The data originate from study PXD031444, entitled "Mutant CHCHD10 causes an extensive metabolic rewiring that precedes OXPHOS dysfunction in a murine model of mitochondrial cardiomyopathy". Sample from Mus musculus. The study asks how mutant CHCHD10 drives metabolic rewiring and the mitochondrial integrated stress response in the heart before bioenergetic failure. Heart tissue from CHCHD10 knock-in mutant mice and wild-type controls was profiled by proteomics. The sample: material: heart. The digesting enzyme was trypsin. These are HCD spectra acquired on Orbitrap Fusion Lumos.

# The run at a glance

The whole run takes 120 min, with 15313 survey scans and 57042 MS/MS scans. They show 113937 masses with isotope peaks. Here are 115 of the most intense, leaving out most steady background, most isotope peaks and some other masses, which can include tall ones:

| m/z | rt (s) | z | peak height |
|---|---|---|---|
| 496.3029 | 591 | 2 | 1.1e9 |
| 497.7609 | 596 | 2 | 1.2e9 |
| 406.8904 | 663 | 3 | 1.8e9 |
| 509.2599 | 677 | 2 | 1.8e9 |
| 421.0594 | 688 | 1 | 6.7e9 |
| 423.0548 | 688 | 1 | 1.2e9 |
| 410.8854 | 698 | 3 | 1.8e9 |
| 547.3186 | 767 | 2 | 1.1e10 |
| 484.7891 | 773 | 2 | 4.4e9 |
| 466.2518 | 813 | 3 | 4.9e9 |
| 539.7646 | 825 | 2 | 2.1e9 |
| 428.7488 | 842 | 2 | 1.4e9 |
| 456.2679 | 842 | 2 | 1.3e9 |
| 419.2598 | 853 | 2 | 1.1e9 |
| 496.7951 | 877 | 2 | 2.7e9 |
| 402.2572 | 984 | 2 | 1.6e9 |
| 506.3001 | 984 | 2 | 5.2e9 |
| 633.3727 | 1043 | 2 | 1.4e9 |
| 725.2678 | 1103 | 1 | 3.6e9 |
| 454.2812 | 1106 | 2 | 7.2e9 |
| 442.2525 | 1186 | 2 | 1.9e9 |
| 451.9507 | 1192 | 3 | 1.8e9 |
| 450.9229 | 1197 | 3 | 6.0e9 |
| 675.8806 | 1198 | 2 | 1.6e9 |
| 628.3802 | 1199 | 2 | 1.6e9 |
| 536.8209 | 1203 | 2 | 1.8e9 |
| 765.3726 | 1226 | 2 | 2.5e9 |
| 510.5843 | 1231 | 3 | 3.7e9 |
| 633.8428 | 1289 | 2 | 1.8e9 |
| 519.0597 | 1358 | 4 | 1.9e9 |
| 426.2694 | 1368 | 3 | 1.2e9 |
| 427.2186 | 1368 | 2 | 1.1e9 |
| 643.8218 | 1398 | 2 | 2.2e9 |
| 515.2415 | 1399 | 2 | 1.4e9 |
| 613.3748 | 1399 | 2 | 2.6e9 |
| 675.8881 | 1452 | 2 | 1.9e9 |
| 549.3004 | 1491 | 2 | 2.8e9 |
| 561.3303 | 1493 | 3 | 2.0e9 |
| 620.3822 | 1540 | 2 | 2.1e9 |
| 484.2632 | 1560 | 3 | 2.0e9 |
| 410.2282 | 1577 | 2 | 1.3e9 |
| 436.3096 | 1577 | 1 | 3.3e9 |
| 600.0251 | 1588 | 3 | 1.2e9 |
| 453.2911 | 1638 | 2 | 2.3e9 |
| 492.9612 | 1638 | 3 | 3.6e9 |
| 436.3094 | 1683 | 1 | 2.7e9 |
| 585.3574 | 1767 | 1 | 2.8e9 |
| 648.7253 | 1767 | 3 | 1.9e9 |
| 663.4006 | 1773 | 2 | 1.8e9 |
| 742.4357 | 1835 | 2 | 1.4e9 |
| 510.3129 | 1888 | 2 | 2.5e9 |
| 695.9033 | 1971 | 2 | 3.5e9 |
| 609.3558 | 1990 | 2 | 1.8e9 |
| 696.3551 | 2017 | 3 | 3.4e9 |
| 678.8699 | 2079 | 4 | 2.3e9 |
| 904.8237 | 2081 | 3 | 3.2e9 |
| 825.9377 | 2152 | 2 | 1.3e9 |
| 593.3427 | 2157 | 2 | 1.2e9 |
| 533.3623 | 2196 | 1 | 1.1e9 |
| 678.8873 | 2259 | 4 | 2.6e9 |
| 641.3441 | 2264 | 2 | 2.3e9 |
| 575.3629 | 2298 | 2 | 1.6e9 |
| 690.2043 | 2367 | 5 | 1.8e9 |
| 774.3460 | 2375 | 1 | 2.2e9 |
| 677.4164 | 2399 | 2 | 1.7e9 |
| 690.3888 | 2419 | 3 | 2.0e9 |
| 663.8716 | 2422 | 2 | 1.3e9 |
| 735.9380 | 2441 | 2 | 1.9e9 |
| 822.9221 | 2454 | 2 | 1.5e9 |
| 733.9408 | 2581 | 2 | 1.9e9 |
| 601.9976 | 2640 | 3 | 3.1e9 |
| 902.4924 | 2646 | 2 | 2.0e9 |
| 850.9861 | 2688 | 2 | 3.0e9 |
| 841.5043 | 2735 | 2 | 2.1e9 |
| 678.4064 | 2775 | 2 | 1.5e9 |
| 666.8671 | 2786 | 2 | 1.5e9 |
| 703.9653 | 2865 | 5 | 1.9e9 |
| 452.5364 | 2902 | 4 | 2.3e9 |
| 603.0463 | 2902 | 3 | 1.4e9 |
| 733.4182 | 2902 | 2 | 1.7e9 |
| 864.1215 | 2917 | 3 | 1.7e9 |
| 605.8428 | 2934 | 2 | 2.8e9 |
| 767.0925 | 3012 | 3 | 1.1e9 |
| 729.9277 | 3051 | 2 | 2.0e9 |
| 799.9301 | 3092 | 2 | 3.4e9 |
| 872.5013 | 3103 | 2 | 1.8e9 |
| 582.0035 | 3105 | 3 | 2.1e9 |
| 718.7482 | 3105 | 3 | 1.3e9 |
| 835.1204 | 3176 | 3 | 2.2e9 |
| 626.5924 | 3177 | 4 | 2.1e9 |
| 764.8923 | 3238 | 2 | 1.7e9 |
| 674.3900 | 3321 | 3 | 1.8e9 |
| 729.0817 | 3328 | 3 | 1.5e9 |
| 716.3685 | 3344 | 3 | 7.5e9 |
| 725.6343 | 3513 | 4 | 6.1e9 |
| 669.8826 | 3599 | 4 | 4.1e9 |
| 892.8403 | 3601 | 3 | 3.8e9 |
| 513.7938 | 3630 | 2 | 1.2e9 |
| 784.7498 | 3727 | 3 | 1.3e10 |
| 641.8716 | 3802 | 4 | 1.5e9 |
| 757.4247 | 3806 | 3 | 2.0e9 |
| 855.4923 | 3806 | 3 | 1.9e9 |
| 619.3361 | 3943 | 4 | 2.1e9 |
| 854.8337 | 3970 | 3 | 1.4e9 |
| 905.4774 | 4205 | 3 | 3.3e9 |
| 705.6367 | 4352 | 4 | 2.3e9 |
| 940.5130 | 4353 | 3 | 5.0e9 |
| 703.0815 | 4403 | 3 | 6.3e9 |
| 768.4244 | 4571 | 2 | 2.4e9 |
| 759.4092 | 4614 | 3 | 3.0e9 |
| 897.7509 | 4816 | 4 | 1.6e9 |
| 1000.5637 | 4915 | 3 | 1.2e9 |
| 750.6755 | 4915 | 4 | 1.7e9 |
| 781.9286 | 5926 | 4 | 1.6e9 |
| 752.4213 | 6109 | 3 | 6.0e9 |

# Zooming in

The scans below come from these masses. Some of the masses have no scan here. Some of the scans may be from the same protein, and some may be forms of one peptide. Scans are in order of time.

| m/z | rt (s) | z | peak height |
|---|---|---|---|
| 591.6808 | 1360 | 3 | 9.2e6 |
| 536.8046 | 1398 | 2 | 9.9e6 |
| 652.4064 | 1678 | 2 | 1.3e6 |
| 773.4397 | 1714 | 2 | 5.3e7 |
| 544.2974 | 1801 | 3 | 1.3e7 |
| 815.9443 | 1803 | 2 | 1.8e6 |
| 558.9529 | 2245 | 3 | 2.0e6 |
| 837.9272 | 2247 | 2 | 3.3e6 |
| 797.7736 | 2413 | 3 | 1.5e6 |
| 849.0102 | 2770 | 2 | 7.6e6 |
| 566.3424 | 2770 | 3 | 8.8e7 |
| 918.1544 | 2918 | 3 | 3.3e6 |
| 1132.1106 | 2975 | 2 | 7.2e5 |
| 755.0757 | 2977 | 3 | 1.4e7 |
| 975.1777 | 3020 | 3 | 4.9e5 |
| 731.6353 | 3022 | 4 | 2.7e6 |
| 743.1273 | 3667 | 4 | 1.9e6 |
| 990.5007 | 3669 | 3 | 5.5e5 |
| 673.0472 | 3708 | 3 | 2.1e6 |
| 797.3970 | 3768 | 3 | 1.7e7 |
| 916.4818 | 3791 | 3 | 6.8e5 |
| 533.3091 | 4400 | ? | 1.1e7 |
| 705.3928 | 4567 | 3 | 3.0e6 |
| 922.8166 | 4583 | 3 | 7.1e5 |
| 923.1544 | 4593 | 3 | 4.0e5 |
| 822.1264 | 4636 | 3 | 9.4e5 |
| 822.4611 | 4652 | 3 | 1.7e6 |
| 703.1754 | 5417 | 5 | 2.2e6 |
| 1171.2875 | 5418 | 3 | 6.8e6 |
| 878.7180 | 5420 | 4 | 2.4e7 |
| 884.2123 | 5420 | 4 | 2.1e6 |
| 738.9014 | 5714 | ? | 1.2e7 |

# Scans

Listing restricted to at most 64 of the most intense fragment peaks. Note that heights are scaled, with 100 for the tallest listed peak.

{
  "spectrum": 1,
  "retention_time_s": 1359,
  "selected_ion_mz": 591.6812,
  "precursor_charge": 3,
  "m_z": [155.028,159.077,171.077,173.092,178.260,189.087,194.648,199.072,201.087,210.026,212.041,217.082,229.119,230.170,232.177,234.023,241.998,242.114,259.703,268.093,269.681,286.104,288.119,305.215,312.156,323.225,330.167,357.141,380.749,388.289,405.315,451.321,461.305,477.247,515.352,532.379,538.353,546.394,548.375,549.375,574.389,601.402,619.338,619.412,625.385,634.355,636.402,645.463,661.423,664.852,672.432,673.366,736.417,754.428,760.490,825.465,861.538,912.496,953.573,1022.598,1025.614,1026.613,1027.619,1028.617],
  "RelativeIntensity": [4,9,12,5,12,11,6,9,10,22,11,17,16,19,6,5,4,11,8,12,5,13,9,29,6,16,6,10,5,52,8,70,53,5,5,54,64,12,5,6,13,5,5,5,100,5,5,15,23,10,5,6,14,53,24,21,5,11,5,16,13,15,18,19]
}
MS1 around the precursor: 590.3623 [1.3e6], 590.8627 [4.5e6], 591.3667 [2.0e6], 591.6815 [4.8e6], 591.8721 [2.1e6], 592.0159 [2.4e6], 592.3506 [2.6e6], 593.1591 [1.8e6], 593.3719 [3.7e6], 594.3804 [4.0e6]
Fragment matches: 451.321 y1 +K(+304.21); 538.353 y2 +S; 269.681 y2++; 625.385 y3 +S; 754.428 y4 +E; 825.465 y5 +A; 912.496 y6 +S; 532.379 b2 +VK(+304.21); 645.463 b3 +I; 760.490 b4 +D; 380.749 b4++; 861.538 b5 +T; 736.417 y4-H2O; 515.352 b2-NH3; 159.077 internal SA; 171.077 internal TS-H2O; 173.092 internal AE-CO; 189.087 internal TS; 199.072 internal DT-H2O; 201.087 internal AE; 217.082 internal DT; 229.119 internal ID; 288.119 internal SAE; 312.156 internal IDT-H2O; 330.167 internal IDT; 546.394 internal K(+304.21)I; 661.423 internal K(+304.21)ID; 305.215 tag ion
Assignment: VK(+304.21)IDTSAESSK(+304.21)
Estimated probability: 0.99
Alternative assignments: none
Protein: Titin (Ttn, A2ASS6)

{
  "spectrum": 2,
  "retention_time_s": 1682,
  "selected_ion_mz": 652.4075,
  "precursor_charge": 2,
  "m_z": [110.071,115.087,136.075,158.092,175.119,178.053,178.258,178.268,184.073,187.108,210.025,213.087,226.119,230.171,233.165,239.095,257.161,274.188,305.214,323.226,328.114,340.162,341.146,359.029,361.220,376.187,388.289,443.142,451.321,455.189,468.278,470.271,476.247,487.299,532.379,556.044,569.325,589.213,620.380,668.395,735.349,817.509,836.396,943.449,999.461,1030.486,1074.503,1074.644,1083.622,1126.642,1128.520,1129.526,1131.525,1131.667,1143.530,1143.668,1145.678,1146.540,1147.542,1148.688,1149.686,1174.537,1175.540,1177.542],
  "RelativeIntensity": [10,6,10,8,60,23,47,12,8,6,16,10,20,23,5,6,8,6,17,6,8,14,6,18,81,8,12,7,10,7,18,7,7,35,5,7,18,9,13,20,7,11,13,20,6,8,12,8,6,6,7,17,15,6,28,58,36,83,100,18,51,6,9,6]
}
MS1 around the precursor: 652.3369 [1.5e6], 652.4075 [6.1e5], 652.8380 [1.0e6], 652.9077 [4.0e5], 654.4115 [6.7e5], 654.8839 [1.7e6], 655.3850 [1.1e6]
Fragment matches: 175.119 y1 +R; 274.188 y2 +V; 487.299 y4 +NV; 532.379 b2 +K(+304.21)V; 817.509 b5 +GID; 158.092 y1-NH3; 257.161 y2-NH3; 470.271 y4-NH3; 305.214 tag ion
Assignment: K(+304.21)VGIDNVVR
Estimated probability: 0.50
Alternative assignments: (+304.21)-KVGIDNVVR (prob. 0.20)
Positional isomers that this scan does not fully resolve.
Protein: Titin (Ttn, A2ASS6), if the peptide is right

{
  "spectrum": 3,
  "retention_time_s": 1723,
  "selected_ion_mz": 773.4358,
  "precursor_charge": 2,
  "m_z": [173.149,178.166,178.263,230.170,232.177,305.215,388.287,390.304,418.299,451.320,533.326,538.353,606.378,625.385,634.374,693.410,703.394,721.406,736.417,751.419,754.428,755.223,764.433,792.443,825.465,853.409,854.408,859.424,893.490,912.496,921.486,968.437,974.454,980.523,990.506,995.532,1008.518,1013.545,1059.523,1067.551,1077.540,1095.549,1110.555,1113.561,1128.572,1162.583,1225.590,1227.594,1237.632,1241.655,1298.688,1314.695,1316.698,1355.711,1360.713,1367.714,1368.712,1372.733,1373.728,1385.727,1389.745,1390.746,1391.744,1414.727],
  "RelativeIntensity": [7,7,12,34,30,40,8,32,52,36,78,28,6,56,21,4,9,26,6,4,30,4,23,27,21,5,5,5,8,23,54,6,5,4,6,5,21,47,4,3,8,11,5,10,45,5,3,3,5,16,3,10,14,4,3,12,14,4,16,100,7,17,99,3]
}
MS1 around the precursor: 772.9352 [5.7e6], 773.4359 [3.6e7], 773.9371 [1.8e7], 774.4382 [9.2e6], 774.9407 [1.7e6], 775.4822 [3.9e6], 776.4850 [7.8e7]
Compared with scan 1, this peptide measures about 227.16 Da lighter. The peaks in common include that scan's y1, y2, y3, y4, y5 and y6. Shifted by that mass: scan 1's b3 to 418.299 (b1 here), b4 to 533.326 (b2 here), b5 to 634.374 (b3 here).
Fragment matches: 451.320 y1 +K(+304.21); 538.353 y2 +S; 625.385 y3 +S; 754.428 y4 +E; 825.465 y5 +A; 912.496 y6 +S; 1013.545 y7 +T; 1128.572 y8 +D; 418.299 b1 +(+304.21)-I; 533.326 b2 +D; 634.374 b3 +T; 721.406 b4 +S; 792.443 b5 +A; 921.486 b6 +E; 1008.518 b7 +S; 1095.549 b8 +S; 736.417 y4-H2O; 995.532 y7-H2O; 1110.555 y8-H2O; 703.394 b4-H2O; 990.506 b7-H2O; 1077.540 b8-H2O; 390.304 a1; 606.378 a3; 693.410 a4; 893.490 a6; 980.523 a7; 1067.551 a8; 764.433 precursor-H2O++; 305.215 tag ion
Assignment: (+304.21)-IDTSAESSK(+304.21)
Estimated probability: 0.99
Alternative assignments: none
Protein: Titin (Ttn, A2ASS6)

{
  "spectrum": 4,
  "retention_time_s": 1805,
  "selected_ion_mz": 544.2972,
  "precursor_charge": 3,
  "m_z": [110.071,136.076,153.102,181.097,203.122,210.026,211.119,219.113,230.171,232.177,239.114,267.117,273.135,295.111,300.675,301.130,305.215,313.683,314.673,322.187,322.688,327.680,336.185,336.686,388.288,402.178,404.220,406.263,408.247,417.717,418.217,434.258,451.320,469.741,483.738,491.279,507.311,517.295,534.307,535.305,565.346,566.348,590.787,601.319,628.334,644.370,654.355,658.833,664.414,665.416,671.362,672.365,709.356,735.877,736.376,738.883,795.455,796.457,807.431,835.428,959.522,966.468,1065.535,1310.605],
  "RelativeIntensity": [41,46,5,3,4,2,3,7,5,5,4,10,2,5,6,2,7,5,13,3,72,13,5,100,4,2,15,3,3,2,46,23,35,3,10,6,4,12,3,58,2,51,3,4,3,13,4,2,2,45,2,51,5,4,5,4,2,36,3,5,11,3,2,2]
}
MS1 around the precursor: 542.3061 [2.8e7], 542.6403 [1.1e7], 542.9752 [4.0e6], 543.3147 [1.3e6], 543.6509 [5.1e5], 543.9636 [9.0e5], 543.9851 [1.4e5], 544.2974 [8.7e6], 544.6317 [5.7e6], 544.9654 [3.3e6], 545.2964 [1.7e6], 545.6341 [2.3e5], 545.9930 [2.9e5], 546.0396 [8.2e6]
Fragment matches: 451.320 y1 +K(+304.21); 566.348 y2 +D; 665.416 y3 +V; 796.457 y4 +M; 959.522 y5 +Y; 434.258 b1 +(+304.21)-E; 535.305 b2 +T; 672.365 b3 +H; 336.686 b3++; 835.428 b4 +Y; 418.217 b4++; 966.468 b5 +M; 483.738 b5++; 1065.535 b6 +V; 590.787 b7++ +D; 517.295 b2-H2O; 654.355 b3-H2O; 327.680 b3-H2O++; 406.263 a1; 507.311 a2; 644.370 a3; 807.431 a4; 211.119 internal TH-CO; 239.114 internal TH; 267.117 internal YM-CO; 273.135 internal HY-CO; 295.111 internal YM; 301.130 internal HY; 402.178 internal THY; 110.071 Imm-H; 136.076 Imm-Y; 305.215 tag ion
Assignment: (+304.21)-ETHYMVDK(+304.21)
Estimated probability: 0.99
Alternative assignments: none
Protein: Titin (Ttn, A2ASS6)

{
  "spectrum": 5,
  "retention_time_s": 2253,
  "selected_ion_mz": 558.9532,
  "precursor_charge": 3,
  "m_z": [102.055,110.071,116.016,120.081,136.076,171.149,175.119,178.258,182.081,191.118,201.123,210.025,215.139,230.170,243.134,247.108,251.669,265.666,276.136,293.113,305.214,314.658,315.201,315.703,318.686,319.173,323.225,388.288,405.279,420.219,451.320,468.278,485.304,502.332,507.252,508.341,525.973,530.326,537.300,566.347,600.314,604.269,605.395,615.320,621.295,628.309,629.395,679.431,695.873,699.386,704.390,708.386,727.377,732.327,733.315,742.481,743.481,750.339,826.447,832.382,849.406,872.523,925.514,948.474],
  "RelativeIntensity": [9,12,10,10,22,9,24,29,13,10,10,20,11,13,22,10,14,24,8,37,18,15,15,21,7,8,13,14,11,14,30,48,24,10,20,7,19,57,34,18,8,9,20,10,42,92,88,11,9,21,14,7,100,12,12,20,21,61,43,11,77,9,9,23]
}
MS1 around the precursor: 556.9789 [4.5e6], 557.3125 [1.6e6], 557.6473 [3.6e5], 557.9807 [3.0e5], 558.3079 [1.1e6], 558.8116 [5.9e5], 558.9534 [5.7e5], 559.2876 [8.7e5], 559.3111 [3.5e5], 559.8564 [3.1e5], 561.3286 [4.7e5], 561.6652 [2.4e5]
Fragment matches: 175.119 y1 +R; 319.173 y3 +GS; 420.219 y4 +T; 507.252 y5 +S; 621.295 y6 +N; 750.339 y7 +E; 849.406 y8 +V; 948.474 y9 +V; 468.278 b1 +(+304.21)-Y; 628.309 b2 +C(+57.02); 727.377 b3 +V; 826.447 b4 +V; 925.514 b5 +V; 604.269 y6-NH3; 732.327 y7-H2O; 733.315 y7-NH3; 832.382 y8-NH3; 600.314 a2; 699.386 a3; 102.055 Imm-E; 136.076 Imm-Y; 305.214 tag ion
Assignment: (+304.21)-YC(+57.02)VVVENSTGSR
Estimated probability: 0.99
Alternative assignments: none
Protein: Titin (Ttn, A2ASS6)

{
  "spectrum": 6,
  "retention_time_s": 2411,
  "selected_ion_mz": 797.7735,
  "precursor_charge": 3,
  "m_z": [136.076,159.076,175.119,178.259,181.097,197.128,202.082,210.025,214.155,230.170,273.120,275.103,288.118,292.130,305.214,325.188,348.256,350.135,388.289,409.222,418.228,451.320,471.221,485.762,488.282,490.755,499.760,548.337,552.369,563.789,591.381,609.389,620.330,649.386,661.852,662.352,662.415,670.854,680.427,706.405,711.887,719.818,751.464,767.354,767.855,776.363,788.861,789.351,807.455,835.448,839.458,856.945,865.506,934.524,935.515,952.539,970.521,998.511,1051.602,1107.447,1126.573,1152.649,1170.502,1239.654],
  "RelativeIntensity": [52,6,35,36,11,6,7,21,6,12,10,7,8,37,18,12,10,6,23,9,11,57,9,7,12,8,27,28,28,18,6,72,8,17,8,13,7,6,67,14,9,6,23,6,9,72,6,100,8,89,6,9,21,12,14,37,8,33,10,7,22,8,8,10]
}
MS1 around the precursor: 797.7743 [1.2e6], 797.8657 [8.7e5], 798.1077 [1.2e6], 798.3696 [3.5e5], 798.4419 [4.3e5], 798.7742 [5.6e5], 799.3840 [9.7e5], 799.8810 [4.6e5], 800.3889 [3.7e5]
Fragment matches: 451.320 y1 +K(+304.21); 552.369 y2 +T; 609.389 y3 +G; 680.427 y4 +A; 751.464 y5 +A; 865.506 y6 +N; 952.539 y7 +S; 1051.602 y8 +V; 1152.649 y9 +T; 548.337 b2 +K(+304.21)D; 649.386 b3 +T; 706.405 b4 +G; 835.448 b5 +E; 418.228 b5++; 998.511 b6 +Y; 499.760 b6++; 1126.573 b7 +Q; 563.789 b7++; 1239.654 b8 +L; 620.330 b8++; 670.854 b9++ +T; 591.381 y3-H2O; 662.415 y4-H2O; 934.524 y7-H2O; 935.515 y7-NH3; 409.222 b5-H2O++; 490.755 b6-H2O++; 661.852 b9-H2O++; 807.455 a5; 970.521 a6; 159.076 internal TG; 202.082 internal SN; 273.120 internal SNA; 288.118 internal TGE; 292.130 internal YQ; 350.135 internal GEY; 136.076 Imm-Y; 305.214 tag ion
Assignment: K(+304.21)DTGEYQLTVSNAAGTK(+304.21)
Estimated probability: 0.98
Alternative assignments: none
Protein: Titin (Ttn, A2ASS6)

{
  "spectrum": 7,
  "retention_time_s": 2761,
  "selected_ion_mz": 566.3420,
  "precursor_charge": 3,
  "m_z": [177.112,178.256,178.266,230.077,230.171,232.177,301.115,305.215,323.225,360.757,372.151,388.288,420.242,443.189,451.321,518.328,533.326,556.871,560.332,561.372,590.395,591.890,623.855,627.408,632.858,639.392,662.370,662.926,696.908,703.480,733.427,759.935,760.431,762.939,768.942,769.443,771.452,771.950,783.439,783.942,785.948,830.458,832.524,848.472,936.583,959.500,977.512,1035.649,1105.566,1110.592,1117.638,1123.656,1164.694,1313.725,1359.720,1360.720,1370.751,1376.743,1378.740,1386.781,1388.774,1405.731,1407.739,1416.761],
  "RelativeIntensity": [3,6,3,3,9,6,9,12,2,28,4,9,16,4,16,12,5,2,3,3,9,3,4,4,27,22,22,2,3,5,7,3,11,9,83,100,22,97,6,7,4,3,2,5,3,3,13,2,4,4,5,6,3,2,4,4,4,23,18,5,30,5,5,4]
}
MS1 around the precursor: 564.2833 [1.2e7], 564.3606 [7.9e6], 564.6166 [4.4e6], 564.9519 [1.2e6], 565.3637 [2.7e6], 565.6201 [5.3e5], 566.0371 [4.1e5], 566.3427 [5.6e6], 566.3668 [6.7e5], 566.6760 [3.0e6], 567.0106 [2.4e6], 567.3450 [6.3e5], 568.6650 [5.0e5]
Fragment matches: 451.321 y1 +K(+304.21); 360.757 y3++ +IR; 936.583 y5 +SE; 1035.649 y6 +V; 518.328 y6++; 1164.694 y7 +E; 639.392 y8++ +L; 420.242 b1 +(+304.21)-D; 533.326 b2 +L; 662.370 b3 +E; 848.472 b5 +VS; 977.512 b6 +E; 623.855 b8++ +IR; 590.395 y2-NH3; 703.480 y3-NH3; 832.524 y4-NH3; 830.458 b5-H2O; 959.500 b6-H2O; 305.215 tag ion
Assignment: (+304.21)-DLEVSEIRK(+304.21)
Estimated probability: 0.99
Alternative assignments: none
Protein: Titin (Ttn, A2ASS6)

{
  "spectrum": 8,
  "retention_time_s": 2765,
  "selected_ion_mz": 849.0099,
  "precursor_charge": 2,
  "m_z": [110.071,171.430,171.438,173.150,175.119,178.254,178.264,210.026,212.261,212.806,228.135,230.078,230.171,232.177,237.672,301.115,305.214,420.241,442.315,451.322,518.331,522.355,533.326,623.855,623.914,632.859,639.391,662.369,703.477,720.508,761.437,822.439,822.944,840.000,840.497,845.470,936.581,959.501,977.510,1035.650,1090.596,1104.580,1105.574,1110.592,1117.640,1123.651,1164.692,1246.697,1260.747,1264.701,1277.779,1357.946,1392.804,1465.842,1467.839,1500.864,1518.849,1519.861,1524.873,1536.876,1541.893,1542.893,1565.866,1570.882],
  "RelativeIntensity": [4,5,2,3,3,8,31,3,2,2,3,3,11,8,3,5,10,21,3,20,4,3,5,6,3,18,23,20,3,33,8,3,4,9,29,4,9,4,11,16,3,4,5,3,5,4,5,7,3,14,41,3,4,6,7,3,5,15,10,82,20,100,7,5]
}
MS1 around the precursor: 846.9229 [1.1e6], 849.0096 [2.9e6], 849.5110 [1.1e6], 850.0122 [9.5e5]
The same neutral mass as scan 7, in a different charge state and at about the same time. Shared peaks include that scan's b6, b8++, y1, y5, y6, y6++, y7 and y8++.
Fragment matches: 451.322 y1 +K(+304.21); 720.508 y3 +IR; 936.581 y5 +SE; 1035.650 y6 +V; 518.331 y6++; 1164.692 y7 +E; 1277.779 y8 +L; 639.391 y8++; 420.241 b1 +(+304.21)-D; 533.326 b2 +L; 662.369 b3 +E; 761.437 b4 +V; 977.510 b6 +SE; 1090.596 b7 +I; 1246.697 b8 +R; 623.855 b8++; 703.477 y3-NH3; 1260.747 y8-NH3; 959.501 b6-H2O; 840.000 precursor-H2O++; 840.497 precursor-NH3++; 305.214 tag ion
Assignment: (+304.21)-DLEVSEIRK(+304.21)
Estimated probability: 0.99
Alternative assignments: none
Protein: Titin (Ttn, A2ASS6)

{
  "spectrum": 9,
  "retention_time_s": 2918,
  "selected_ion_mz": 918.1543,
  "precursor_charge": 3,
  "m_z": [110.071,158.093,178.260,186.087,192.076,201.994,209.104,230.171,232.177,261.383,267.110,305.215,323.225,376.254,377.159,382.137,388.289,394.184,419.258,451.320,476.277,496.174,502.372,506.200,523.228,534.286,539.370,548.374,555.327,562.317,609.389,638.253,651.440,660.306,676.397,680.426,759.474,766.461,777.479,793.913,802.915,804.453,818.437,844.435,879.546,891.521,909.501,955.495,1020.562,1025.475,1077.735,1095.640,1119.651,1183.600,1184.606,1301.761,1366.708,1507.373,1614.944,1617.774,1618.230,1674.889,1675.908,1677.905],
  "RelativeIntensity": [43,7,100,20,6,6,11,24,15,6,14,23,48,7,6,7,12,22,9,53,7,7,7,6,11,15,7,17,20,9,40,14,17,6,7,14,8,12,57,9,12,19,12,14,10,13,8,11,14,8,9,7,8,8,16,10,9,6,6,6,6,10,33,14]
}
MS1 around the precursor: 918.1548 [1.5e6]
Fragment matches: 451.320 y1 +K(+304.21); 609.389 y3 +GT; 680.426 y4 +A; 777.479 y5 +P; 891.521 y6 +N; 1020.562 y7 +E; 419.258 b1 +(+304.21)-N; 759.474 y5-H2O; 382.137 internal HED; 110.071 Imm-H; 305.215 tag ion
Assignment: (+304.21)-NAAHEDGGIYSLTVENPAGTK(+304.21)
Estimated probability: 0.90
Alternative assignments: none
Protein: Titin (Ttn, A2ASS6)

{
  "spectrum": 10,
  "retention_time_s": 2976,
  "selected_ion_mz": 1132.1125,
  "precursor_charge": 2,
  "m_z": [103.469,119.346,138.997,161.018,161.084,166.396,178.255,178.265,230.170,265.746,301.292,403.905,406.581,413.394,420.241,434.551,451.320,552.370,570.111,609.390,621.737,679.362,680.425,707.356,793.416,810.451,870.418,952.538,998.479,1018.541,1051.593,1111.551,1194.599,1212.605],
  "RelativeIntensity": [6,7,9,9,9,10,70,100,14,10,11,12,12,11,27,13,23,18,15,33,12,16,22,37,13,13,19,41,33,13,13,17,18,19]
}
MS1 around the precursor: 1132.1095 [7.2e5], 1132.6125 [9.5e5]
Compared with scan 6, this peptide measures about 128.09 Da lighter. Shared peaks include that scan's y1, y2, y3, y4 and y7. Moved by the same mass: scan 6's b2 to 420.241 (b1 here), b5 to 707.356 (b4 here), b6 to 870.418 (b5 here), b7 to 998.479 (b6 here), b8 to 1111.551 (b7 here).
Fragment matches: 451.320 y1 +K(+304.21); 552.370 y2 +T; 609.390 y3 +G; 680.425 y4 +A; 952.538 y7 +SNA; 420.241 b1 +(+304.21)-D; 707.356 b4 +TGE; 870.418 b5 +Y; 998.479 b6 +Q; 1111.551 b7 +L; 1212.605 b8 +T; 1194.599 b8-H2O; 679.362 a4
Assignment: (+304.21)-DTGEYQLTVSNAAGTK(+304.21)
Estimated probability: 0.99
Alternative assignments: none
Protein: Titin (Ttn, A2ASS6)

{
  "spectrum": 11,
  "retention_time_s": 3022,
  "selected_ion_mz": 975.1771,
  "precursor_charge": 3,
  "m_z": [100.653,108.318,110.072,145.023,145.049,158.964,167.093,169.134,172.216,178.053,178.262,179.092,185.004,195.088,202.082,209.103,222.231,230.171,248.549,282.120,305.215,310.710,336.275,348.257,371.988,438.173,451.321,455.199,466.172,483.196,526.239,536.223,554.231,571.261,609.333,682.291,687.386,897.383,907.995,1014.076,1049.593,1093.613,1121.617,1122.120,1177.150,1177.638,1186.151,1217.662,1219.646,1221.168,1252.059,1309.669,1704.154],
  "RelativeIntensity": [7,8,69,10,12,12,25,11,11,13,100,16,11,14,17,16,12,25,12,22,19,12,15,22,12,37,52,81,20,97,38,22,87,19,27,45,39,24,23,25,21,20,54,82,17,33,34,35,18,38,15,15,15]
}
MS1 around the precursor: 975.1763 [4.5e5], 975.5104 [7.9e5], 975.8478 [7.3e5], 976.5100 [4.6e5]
Fragment matches: 451.321 y1 +K(+304.21); 1217.662 y8; 609.333 y8++; 687.386 y9++ +R; 907.995 y13++; 1014.076 y15++ +IV; 1049.593 y16++ +A; 1121.617 y18++ +GS; 1221.168 y20++ +AQ; 202.082 b2 +NS; 483.196 b5 +SGH; 554.231 b6 +A; 682.291 b7 +Q; 897.383 b10 +GSA; 466.172 b5-NH3; 536.223 b6-H2O; 455.199 a5; 526.239 a6; 167.093 internal GH-CO; 195.088 internal GH; 209.103 internal HA; 282.120 internal SGH; 110.072 Imm-H; 305.215 tag ion; 1122.120 y18++ isotope
Assignment: NSSGHAQGSAIVNVLDRPGPC(+57.02)QNLK(+304.21)
Estimated probability: 0.90
Alternative assignments: none
Protein: Titin (Ttn, A2ASS6)

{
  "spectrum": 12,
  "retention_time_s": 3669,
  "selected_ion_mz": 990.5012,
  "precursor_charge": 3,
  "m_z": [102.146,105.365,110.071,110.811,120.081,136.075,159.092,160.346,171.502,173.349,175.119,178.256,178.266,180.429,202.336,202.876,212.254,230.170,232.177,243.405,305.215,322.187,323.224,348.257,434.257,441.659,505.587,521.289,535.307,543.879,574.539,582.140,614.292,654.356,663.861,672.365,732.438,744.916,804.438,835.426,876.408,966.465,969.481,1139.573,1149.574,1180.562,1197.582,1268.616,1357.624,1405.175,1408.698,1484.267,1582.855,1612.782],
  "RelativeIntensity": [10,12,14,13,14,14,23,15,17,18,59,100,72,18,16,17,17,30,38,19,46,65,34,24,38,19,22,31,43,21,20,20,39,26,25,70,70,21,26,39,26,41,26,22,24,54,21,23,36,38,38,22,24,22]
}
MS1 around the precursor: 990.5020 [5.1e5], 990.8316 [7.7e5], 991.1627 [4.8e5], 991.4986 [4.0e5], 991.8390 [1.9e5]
Compared with scan 4, the neutral mass is about 1338.61 Da heavier. Shared peaks include scan 4's b1, b2, b3, b4 and b5.
Fragment matches: 175.119 y1 +R; 322.187 y2 +F; 614.292 y4 +YE; 969.481 y7 +NQI; 1197.582 y9 +VE; 1357.624 y10 +C(+57.02); 1149.574 y15++; 1268.616 y17++ +TH; 434.257 b1 +(+304.21)-E; 535.307 b2 +T; 672.365 b3 +H; 835.426 b4 +Y; 966.465 b5 +M; 1180.562 b7 +VD; 654.356 b3-H2O; 110.071 Imm-H; 120.081 Imm-F; 136.075 Imm-Y; 305.215 tag ion
Assignment: (+304.21)-ETHYMVDK(+304.21)C(+57.02)VENQIYEFR
Estimated probability: 0.99
Alternative assignments: none
Protein: Titin (Ttn, A2ASS6)

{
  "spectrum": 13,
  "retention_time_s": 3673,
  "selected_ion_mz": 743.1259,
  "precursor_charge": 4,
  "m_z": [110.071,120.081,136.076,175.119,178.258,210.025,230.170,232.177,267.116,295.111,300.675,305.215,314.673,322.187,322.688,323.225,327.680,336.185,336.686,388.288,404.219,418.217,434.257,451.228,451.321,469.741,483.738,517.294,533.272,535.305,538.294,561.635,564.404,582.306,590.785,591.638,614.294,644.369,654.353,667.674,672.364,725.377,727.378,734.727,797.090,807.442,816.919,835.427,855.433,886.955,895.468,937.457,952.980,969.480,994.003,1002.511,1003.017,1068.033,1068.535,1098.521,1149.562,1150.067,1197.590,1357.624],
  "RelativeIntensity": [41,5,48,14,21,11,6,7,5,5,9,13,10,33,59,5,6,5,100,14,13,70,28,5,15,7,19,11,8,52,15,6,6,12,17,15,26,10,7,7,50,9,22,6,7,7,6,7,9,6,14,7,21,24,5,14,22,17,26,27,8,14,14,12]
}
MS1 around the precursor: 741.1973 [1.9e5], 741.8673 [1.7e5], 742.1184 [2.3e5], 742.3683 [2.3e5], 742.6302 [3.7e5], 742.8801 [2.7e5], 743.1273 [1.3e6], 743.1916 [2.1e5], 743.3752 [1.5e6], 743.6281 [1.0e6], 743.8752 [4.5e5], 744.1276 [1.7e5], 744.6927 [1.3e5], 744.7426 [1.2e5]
Same neutral mass as scan 12, in a different charge state and at about the same time. The peaks in common include that scan's b4, y1, y2, y4, y7, y9, y10 and y15++.
Fragment matches: 175.119 y1 +R; 322.187 y2 +F; 451.228 y3 +E; 614.294 y4 +Y; 727.378 y5 +I; 855.433 y6 +Q; 969.480 y7 +N; 1098.521 y8 +E; 1197.590 y9 +V; 1357.624 y10 +C(+57.02); 895.468 y11++ +K(+304.21); 952.980 y12++ +D; 1002.511 y13++ +V; 1068.033 y14++ +M; 1149.562 y15++ +Y; 434.257 b1 +(+304.21)-E; 535.305 b2 +T; 672.364 b3 +H; 336.686 b3++; 835.427 b4 +Y; 418.217 b4++; 483.738 b5++ +M; 533.272 b6++ +V; 590.785 b7++ +D; 538.294 b8+++ +K(+304.21); 886.955 b9++ +C(+57.02); 591.638 b9+++; 667.674 b11+++ +VE; 994.003 y13-NH3++; 517.294 b2-H2O; 654.353 b3-H2O; 327.680 b3-H2O++; 644.369 a3; 267.116 internal YM-CO; 295.111 internal YM; 110.071 Imm-H; 120.081 Imm-F; 136.076 Imm-Y; 305.215 tag ion; 1003.017 y13++ isotope; 1068.535 y14++ isotope; 1150.067 y15++ isotope
Assignment: (+304.21)-ETHYMVDK(+304.21)C(+57.02)VENQIYEFR
Estimated probability: 0.99
Alternative assignments: none
Protein: Titin (Ttn, A2ASS6)

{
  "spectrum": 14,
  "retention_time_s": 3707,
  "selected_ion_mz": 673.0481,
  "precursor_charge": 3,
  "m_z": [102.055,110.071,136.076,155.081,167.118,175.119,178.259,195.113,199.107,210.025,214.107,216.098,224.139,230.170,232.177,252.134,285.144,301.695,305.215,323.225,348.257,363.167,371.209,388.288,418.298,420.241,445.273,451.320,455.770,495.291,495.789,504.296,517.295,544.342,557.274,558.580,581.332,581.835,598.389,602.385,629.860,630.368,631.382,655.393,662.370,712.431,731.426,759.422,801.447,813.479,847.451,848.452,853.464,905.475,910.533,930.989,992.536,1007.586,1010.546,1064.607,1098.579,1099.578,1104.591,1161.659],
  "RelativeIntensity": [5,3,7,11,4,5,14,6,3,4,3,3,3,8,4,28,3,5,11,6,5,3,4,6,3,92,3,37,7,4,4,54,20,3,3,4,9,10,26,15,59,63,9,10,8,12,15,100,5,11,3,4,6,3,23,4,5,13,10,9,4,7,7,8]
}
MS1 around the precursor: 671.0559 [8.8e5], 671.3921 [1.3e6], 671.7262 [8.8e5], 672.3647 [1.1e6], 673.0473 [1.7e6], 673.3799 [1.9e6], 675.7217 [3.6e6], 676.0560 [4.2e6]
Fragment matches: 451.320 y1 +K(+304.21); 598.389 y2 +F; 712.431 y3 +N; 813.479 y4 +T; 910.533 y5 +P; 455.770 y5++; 1007.586 y6 +P; 504.296 y6++; 1064.607 y7 +G; 1161.659 y8 +P; 581.332 y8++; 629.860 y9++ +P; 420.241 b1 +(+304.21)-D; 517.295 b2 +P; 759.422 b4 +IE; 1010.546 b7 +PPG; 495.291 y6-H2O++; 992.536 b7-H2O; 602.385 a3; 731.426 a4; 155.081 internal PG; 167.118 internal PP-CO; 195.113 internal PP; 199.107 internal PT; 216.098 internal TN; 252.134 internal PPG; 363.167 internal TNF; 557.274 internal PPTNF; 102.055 Imm-E; 305.215 tag ion; 495.789 y6-H2O++ isotope; 581.835 y8++ isotope
Assignment: (+304.21)-DPIEPPGPPTNFK(+304.21)
Estimated probability: 0.99
Alternative assignments: none
Protein: Titin (Ttn, A2ASS6)

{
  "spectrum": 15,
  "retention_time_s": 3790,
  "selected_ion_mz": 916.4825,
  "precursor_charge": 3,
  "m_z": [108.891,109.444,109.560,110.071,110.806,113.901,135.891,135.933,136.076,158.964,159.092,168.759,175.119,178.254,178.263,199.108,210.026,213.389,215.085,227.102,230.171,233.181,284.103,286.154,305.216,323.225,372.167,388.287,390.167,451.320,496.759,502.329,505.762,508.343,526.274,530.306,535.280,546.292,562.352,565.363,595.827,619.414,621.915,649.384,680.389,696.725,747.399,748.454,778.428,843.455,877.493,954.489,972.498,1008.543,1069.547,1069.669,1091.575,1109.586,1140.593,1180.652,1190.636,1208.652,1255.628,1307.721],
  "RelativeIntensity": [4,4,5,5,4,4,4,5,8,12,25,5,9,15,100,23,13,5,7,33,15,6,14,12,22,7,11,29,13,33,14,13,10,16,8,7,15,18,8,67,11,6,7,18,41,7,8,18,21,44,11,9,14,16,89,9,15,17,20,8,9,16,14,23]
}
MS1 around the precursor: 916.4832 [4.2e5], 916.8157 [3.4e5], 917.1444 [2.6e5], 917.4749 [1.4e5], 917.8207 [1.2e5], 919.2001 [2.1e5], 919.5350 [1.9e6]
Fragment matches: 451.320 y1 +K(+304.21); 508.343 y2 +G; 565.363 y3 +G; 680.389 y4 +D; 843.455 y5 +Y; 972.498 y6 +E; 1069.547 y7 +P; 535.280 y7++; 1140.593 y8 +A; 619.414 b3 +VSK(+304.21); 748.454 b4 +E; 877.493 b5 +E; 1008.543 b6 +M; 1109.586 b7 +T; 1208.652 b8 +V; 1307.721 b9 +V; 747.399 b10++ +W; 954.489 y6-H2O; 526.274 y7-H2O++; 1091.575 b7-H2O; 546.292 b7-H2O++; 1190.636 b8-H2O; 595.827 b8-H2O++; 1180.652 a8; 199.108 internal PE-CO; 227.102 internal PE; 286.154 internal VW; 372.167 internal WNA; 390.167 internal PEY; 562.352 internal K(+304.21)E; 649.384 internal SK(+304.21)E; 778.428 internal SK(+304.21)EE; 136.076 Imm-Y; 159.092 Imm-W; 305.216 tag ion
Assignment: VSK(+304.21)EEMTVVWNAPEYDGGK(+304.21)
Estimated probability: 0.99
Alternative assignments: none
Protein: Titin (Ttn, A2ASS6)

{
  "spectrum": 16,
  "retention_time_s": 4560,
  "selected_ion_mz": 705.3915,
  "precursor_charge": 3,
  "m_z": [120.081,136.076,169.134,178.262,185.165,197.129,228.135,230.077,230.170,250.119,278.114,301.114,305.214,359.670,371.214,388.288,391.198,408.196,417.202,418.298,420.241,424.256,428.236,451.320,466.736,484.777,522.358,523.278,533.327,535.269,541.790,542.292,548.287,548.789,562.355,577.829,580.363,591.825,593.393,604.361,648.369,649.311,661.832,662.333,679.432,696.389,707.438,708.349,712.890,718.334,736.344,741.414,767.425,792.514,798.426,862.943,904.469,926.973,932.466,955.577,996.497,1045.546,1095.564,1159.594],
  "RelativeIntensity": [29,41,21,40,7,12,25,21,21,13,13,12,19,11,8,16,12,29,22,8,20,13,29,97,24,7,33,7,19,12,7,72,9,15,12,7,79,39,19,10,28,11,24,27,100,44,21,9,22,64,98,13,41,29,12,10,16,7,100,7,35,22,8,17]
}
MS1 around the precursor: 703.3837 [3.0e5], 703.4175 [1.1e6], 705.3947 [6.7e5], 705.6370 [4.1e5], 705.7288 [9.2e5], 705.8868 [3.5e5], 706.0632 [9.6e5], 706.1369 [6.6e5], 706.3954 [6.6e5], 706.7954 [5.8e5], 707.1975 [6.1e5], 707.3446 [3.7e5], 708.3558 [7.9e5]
Fragment matches: 451.320 y1 +K(+304.21); 580.363 y2 +E; 679.432 y3 +V; 792.514 y4 +I; 955.577 y5 +Y; 420.241 b1 +(+304.21)-D; 535.269 b2 +D; 649.311 b4 +GG; 736.344 b5 +S; 932.466 b7 +PV; 1045.546 b8 +I; 1159.594 b9 +N; 562.355 y2-H2O; 718.334 b5-H2O; 708.349 a5; 904.469 a7; 169.134 internal PV-CO; 197.129 internal PV; 228.135 internal IN; 230.077 internal DGG; 250.119 internal NY-CO; 278.114 internal NY; 391.198 internal INY; 424.256 internal PVIN; 136.076 Imm-Y; 305.214 tag ion
Assignment: (+304.21)-DDGGSPVINYIVEK(+304.21)
Estimated probability: 0.99
Alternative assignments: none
Protein: Titin (Ttn, A2ASS6)

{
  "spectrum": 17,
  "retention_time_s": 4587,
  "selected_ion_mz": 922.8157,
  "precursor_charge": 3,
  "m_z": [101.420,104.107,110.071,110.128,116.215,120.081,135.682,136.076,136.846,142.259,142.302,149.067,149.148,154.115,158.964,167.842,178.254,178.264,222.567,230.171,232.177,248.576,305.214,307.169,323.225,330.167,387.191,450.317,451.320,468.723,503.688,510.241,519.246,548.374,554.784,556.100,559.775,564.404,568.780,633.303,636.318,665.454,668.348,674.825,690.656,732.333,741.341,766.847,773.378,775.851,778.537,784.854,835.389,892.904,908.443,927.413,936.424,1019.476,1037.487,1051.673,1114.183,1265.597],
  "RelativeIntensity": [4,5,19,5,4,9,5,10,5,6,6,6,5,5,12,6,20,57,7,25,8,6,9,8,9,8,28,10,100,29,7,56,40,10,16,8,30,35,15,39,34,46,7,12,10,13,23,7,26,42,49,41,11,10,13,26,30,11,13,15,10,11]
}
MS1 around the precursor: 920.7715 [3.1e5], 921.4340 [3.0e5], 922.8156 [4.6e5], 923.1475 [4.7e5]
Fragment matches: 451.320 y1 +K(+304.21); 564.404 y2 +I; 665.454 y3 +T; 778.537 y4 +L; 1051.673 y7 +SSV; 636.318 b3 +(+304.21)-TDD; 773.378 b4 +H; 387.191 b4++; 468.723 b5++ +Y; 1037.487 b6 +T; 519.246 b6++; 568.780 b7++ +V; 1265.597 b8 +E; 633.303 b8++; 741.341 b10++ +TD; 784.854 b11++ +S; 1019.476 b6-H2O; 510.241 b6-H2O++; 559.775 b7-H2O++; 674.825 b9-H2O++; 732.333 b10-H2O++; 775.851 b11-H2O++; 892.904 b13-H2O++; 330.167 internal TVE; 110.071 Imm-H; 120.081 Imm-F; 136.076 Imm-Y; 305.214 tag ion
Assignment: (+304.21)-TDDHYTVETDSFSSVLTIK(+304.21)
Estimated probability: 0.99
Alternative assignments: none
Protein: Titin (Ttn, A2ASS6)

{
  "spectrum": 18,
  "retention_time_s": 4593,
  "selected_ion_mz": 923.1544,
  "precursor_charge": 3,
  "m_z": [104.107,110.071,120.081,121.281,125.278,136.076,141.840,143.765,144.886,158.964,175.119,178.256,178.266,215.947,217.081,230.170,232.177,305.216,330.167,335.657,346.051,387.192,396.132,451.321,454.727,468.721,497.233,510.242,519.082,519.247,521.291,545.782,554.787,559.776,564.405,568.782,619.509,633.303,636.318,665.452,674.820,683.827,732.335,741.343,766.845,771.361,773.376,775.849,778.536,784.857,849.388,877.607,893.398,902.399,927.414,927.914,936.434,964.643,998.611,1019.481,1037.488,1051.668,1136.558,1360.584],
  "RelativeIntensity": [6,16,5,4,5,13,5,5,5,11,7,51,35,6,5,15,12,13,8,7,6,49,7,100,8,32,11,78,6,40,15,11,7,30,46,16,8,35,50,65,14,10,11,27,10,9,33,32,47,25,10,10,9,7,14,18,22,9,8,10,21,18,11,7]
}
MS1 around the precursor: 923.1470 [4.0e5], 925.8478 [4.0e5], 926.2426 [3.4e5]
Fragment matches: 451.321 y1 +K(+304.21); 564.405 y2 +I; 665.452 y3 +T; 778.536 y4 +L; 877.607 y5 +V; 964.643 y6 +S; 1051.668 y7 +S; 521.291 b2 +(+304.21)-TD; 636.318 b3 +D; 773.376 b4 +H; 387.192 b4++; 936.434 b5 +Y; 468.721 b5++; 1037.488 b6 +T; 519.247 b6++; 1136.558 b7 +V; 568.782 b7++; 633.303 b8++ +E; 683.827 b9++ +T; 741.343 b10++ +D; 784.857 b11++ +S; 1019.481 b6-H2O; 510.242 b6-H2O++; 559.776 b7-H2O++; 674.820 b9-H2O++; 732.335 b10-H2O++; 775.849 b11-H2O++; 849.388 b12-H2O++; 217.081 internal TD; 330.167 internal TVE; 110.071 Imm-H; 120.081 Imm-F; 136.076 Imm-Y; 305.216 tag ion
Assignment: (+304.21)-TDDHYTVETDSFSSVLTIK(+304.21) isolated at M+1
Estimated probability: 0.99
Alternative assignments: none
Protein: Titin (Ttn, A2ASS6)

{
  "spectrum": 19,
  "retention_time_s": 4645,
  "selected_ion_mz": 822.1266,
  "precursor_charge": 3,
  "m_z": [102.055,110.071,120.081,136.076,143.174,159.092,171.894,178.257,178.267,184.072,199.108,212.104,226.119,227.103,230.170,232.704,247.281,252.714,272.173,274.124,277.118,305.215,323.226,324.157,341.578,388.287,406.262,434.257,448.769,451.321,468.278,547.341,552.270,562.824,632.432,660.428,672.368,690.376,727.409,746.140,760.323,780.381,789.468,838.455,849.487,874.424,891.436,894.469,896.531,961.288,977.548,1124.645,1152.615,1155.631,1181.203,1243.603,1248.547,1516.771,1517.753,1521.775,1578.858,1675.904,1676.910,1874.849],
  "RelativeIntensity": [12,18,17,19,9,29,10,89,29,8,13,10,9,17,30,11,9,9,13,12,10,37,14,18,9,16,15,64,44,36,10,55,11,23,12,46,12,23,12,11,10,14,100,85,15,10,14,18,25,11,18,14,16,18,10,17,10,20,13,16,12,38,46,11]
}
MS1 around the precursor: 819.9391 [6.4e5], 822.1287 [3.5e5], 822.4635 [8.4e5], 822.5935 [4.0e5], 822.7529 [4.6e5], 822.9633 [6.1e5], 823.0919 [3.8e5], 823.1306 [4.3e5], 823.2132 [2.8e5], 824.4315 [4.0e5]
Fragment matches: 451.321 y1 +K(+304.21); 896.531 y5; 448.769 y5++; 1124.645 y7 +LD; 562.824 y7++; 1578.858 y11; 1675.904 y12 +P; 838.455 y12++; 434.257 b1 +(+304.21)-E; 547.341 b2 +I; 660.428 b3 +L; 789.468 b4 +E; 894.469 y13-NH3++; 406.262 a1; 632.432 a3; 199.108 internal EP-CO; 227.103 internal EP; 324.157 internal EPP; 552.270 internal PPEID; 102.055 Imm-E; 305.215 tag ion; 1676.910 y12 isotope
Assignment: (+304.21)-EILEPPEIDLDASMRK(+304.21)
Estimated probability: 0.99
Alternative assignments: none
Protein: Titin (Ttn, A2ASS6)

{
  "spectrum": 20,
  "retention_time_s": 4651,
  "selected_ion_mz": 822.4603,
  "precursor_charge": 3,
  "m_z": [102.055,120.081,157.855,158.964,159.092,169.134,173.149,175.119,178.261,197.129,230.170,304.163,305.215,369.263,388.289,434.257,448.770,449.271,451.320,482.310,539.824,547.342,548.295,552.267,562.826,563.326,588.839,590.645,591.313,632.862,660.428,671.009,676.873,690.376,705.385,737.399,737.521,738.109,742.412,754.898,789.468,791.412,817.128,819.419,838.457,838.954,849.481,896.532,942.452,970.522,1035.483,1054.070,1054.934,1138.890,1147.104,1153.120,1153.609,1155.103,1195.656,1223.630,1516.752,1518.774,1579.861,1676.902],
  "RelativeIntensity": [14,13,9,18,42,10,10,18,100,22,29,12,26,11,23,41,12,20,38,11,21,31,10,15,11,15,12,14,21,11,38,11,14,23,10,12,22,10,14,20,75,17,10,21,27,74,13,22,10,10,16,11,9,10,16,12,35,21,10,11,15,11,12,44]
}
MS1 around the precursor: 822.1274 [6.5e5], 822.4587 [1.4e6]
Fragment matches: 451.320 y1 +K(+304.21); 896.532 y5; 448.770 y5++; 562.826 y7++ +LD; 838.457 y12++; 434.257 b1 +(+304.21)-E; 547.342 b2 +I; 660.428 b3 +L; 789.468 b4 +E; 552.267 internal PPEID; 102.055 Imm-E; 305.215 tag ion; 449.271 y5++ isotope; 563.326 y7++ isotope; 838.954 y12++ isotope
Assignment: (+304.21)-EILEPPEIDLDASMRK(+304.21) isolated at M+1
Estimated probability: 0.99
Alternative assignments: none
Protein: Titin (Ttn, A2ASS6)

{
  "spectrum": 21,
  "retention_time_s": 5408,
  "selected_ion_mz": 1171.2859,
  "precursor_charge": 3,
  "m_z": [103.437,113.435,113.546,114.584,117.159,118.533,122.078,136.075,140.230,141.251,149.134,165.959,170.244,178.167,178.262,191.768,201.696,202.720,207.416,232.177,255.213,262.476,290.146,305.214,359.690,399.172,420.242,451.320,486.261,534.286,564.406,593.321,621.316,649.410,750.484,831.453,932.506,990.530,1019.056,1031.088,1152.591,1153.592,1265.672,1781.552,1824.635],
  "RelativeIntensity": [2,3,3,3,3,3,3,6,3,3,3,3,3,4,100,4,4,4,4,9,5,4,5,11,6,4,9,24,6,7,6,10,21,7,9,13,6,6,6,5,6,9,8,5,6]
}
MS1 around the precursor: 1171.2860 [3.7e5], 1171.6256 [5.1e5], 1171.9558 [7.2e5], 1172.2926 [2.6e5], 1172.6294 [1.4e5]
Fragment matches: 451.320 y1 +K(+304.21); 564.406 y2 +I; 750.484 y3 +W; 649.410 y5++ +K(+304.21)D; 420.242 b1 +(+304.21)-D; 534.286 b3 +GG; 621.316 b4 +S; 831.453 b6 +PI; 932.506 b7 +T; 1152.591 b9 +GY; 1265.672 b10 +L; 593.321 a4; 136.075 Imm-Y; 305.214 tag ion; 1153.592 b9 isotope
Assignment: (+304.21)-DGGSPITGYLVEYQEEGDK(+304.21)DWIK(+304.21)
Estimated probability: 0.99
Alternative assignments: none
Protein: Titin (Ttn, A2ASS6)

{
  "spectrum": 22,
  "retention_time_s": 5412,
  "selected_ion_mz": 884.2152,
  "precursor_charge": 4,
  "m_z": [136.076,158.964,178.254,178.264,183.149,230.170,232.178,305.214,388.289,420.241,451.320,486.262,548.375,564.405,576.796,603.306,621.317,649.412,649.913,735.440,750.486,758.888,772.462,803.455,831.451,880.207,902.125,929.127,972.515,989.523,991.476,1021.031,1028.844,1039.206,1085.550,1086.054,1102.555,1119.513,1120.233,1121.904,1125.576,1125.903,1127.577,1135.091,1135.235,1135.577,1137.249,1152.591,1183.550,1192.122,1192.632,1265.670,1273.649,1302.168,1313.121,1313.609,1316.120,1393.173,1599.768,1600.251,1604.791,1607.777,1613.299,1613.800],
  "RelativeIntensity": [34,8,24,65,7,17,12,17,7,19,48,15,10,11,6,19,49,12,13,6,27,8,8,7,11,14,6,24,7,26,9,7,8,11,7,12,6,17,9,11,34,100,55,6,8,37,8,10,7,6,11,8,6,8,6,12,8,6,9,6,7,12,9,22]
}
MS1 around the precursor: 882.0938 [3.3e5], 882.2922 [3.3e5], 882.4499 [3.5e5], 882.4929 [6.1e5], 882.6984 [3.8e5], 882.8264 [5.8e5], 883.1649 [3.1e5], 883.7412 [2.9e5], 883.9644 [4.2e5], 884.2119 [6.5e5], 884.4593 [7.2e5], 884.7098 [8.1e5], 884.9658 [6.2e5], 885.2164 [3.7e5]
Relative to scan 21, the neutral mass is about 22.00 Da heavier. The peaks in common include that scan's b4, b6, b9, b10, y1, y2, y3 and y5++.
Fragment matches: 451.320 y1 +K(+304.21); 564.405 y2 +I; 750.486 y3 +W; 649.412 y5++ +K(+304.21)D; 735.440 y7++ +GD; 1021.031 y11++; 1085.550 y12++ +E; 1135.091 y13++ +V; 420.241 b1 +(+304.21)-D; 621.317 b4 +GGS; 831.451 b6 +PI; 989.523 b8 +TG; 1152.591 b9 +Y; 1265.670 b10 +L; 603.306 b4-H2O; 803.455 a6; 136.076 Imm-Y; 305.214 tag ion; 649.913 y5++ isotope; 1086.054 y12++ isotope
Assignment: (+304.21)-DGGSPITGYLVEYQEEGDK(+304.21)DWIK(+304.21) + a sodium ion in place of a proton (+21.982 Da) (site open)
Estimated probability: 0.90
Alternative assignments: none
Protein: Titin (Ttn, A2ASS6)

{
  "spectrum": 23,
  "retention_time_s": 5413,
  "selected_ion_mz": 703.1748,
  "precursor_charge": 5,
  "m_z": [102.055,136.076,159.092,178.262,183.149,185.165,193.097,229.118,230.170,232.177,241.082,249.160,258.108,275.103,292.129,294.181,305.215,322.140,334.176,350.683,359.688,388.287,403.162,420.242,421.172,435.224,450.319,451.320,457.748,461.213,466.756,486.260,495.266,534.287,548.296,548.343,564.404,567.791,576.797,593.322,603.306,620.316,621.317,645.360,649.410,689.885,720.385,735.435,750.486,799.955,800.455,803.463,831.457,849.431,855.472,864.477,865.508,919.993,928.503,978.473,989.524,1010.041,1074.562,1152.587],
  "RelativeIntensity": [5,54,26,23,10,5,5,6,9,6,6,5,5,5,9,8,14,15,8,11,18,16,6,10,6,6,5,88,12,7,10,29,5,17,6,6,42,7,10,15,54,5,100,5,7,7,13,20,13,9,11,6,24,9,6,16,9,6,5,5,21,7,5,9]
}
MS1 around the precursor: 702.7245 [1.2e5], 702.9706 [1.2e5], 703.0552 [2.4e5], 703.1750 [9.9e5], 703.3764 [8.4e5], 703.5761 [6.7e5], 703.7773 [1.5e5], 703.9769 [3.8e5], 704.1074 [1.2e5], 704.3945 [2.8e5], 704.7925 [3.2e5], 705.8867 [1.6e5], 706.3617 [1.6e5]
The same neutral mass as scan 21, at another charge and at about the same time. The peaks in common include that scan's b3, b4, b6, b9, y1, y2, y3 and y5++.
Fragment matches: 451.320 y1 +K(+304.21); 564.404 y2 +I; 750.486 y3 +W; 865.508 y4 +D; 649.410 y5++ +K(+304.21); 735.435 y7++ +GD; 799.955 y8++ +E; 864.477 y9++ +E; 928.503 y10++ +Q; 1010.041 y11++ +Y; 1074.562 y12++ +E; 420.242 b1 +(+304.21)-D; 534.287 b3 +GG; 621.317 b4 +S; 831.457 b6 +PI; 989.524 b8 +TG; 1152.587 b9 +Y; 855.472 y9-H2O++; 919.993 y10-NH3++; 603.306 b4-H2O; 593.322 a4; 803.463 a6; 229.118 internal VE; 258.108 internal QE; 292.129 internal YQ; 322.140 internal TGY; 334.176 internal GYL; 403.162 internal EYQ-H2O; 421.172 internal EYQ; 435.224 internal ITGY; 645.360 internal PITGYL; 720.385 internal GDK(+304.21)D; 102.055 Imm-E; 136.076 Imm-Y; 159.092 Imm-W; 305.215 tag ion; 800.455 y8++ isotope
Assignment: (+304.21)-DGGSPITGYLVEYQEEGDK(+304.21)DWIK(+304.21)
Estimated probability: 0.99
Alternative assignments: none
Protein: Titin (Ttn, A2ASS6)

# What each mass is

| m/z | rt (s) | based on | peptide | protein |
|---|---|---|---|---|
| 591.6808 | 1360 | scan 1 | VK(+304.21)IDTSAESSK(+304.21) | Ttn |
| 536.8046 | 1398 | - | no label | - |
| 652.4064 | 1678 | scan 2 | K(+304.21)VGIDNVVR (only a guess) | Ttn, if the peptide is right |
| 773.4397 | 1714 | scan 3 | (+304.21)-IDTSAESSK(+304.21) | Ttn |
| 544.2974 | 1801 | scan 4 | (+304.21)-ETHYMVDK(+304.21) | Ttn |
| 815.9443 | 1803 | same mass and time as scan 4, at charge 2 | (+304.21)-ETHYMVDK(+304.21) | Ttn |
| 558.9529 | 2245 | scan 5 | (+304.21)-YC(+57.02)VVVENSTGSR | Ttn |
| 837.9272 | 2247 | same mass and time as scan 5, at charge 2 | (+304.21)-YC(+57.02)VVVENSTGSR | Ttn |
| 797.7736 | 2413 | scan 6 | K(+304.21)DTGEYQLTVSNAAGTK(+304.21) | Ttn |
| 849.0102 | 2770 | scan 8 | (+304.21)-DLEVSEIRK(+304.21) | Ttn |
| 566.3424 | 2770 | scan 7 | (+304.21)-DLEVSEIRK(+304.21) | Ttn |
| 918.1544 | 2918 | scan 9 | (+304.21)-NAAHEDGGIYSLTVENPAGTK(+304.21) | Ttn |
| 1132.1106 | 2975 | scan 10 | (+304.21)-DTGEYQLTVSNAAGTK(+304.21) | Ttn |
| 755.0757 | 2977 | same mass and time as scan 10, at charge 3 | (+304.21)-DTGEYQLTVSNAAGTK(+304.21) | Ttn |
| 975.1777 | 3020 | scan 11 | NSSGHAQGSAIVNVLDRPGPC(+57.02)QNLK(+304.21) | Ttn |
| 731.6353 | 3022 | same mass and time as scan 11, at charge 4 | NSSGHAQGSAIVNVLDRPGPC(+57.02)QNLK(+304.21) | Ttn |
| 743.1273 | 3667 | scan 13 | (+304.21)-ETHYMVDK(+304.21)C(+57.02)VENQIYEFR | Ttn |
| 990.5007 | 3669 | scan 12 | (+304.21)-ETHYMVDK(+304.21)C(+57.02)VENQIYEFR | Ttn |
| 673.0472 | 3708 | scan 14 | (+304.21)-DPIEPPGPPTNFK(+304.21) | Ttn |
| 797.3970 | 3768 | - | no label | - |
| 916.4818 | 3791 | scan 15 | VSK(+304.21)EEMTVVWNAPEYDGGK(+304.21) | Ttn |
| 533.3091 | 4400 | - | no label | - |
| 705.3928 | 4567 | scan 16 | (+304.21)-DDGGSPVINYIVEK(+304.21) | Ttn |
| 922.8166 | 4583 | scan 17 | (+304.21)-TDDHYTVETDSFSSVLTIK(+304.21) | Ttn |
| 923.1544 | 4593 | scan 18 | (+304.21)-TDDHYTVETDSFSSVLTIK(+304.21) isolated at M+1 | Ttn |
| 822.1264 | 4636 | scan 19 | (+304.21)-EILEPPEIDLDASMRK(+304.21) | Ttn |
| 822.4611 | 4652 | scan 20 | (+304.21)-EILEPPEIDLDASMRK(+304.21) isolated at M+1 | Ttn |
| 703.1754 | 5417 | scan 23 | (+304.21)-DGGSPITGYLVEYQEEGDK(+304.21)DWIK(+304.21) | Ttn |
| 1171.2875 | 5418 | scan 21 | (+304.21)-DGGSPITGYLVEYQEEGDK(+304.21)DWIK(+304.21) | Ttn |
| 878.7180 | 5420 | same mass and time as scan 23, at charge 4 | (+304.21)-DGGSPITGYLVEYQEEGDK(+304.21)DWIK(+304.21) | Ttn |
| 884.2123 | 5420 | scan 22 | (+304.21)-DGGSPITGYLVEYQEEGDK(+304.21)DWIK(+304.21) + a sodium ion in place of a proton (+21.982 Da) (site open) | Ttn |
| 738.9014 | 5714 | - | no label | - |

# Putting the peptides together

- Scans 1, 3, 4, 5, 6, 7, 8, 9, 10, 11, 12, 13, 14, 15, 16, 17, 18, 19, 20, 21, 22 and 23: 16 peptides of Titin (Ttn, A2ASS6). These scans cover residues 18678-18689, 19067-19087, 19104-19112, 19225-19247, 19342-19360, 19365-19381, 19419-19432, 19774-19798, 19946-19963, 20039-20049, 20196-20214, 20281-20293 and 20388-20403 of its 35213 residues. Scan 2 may belong here too.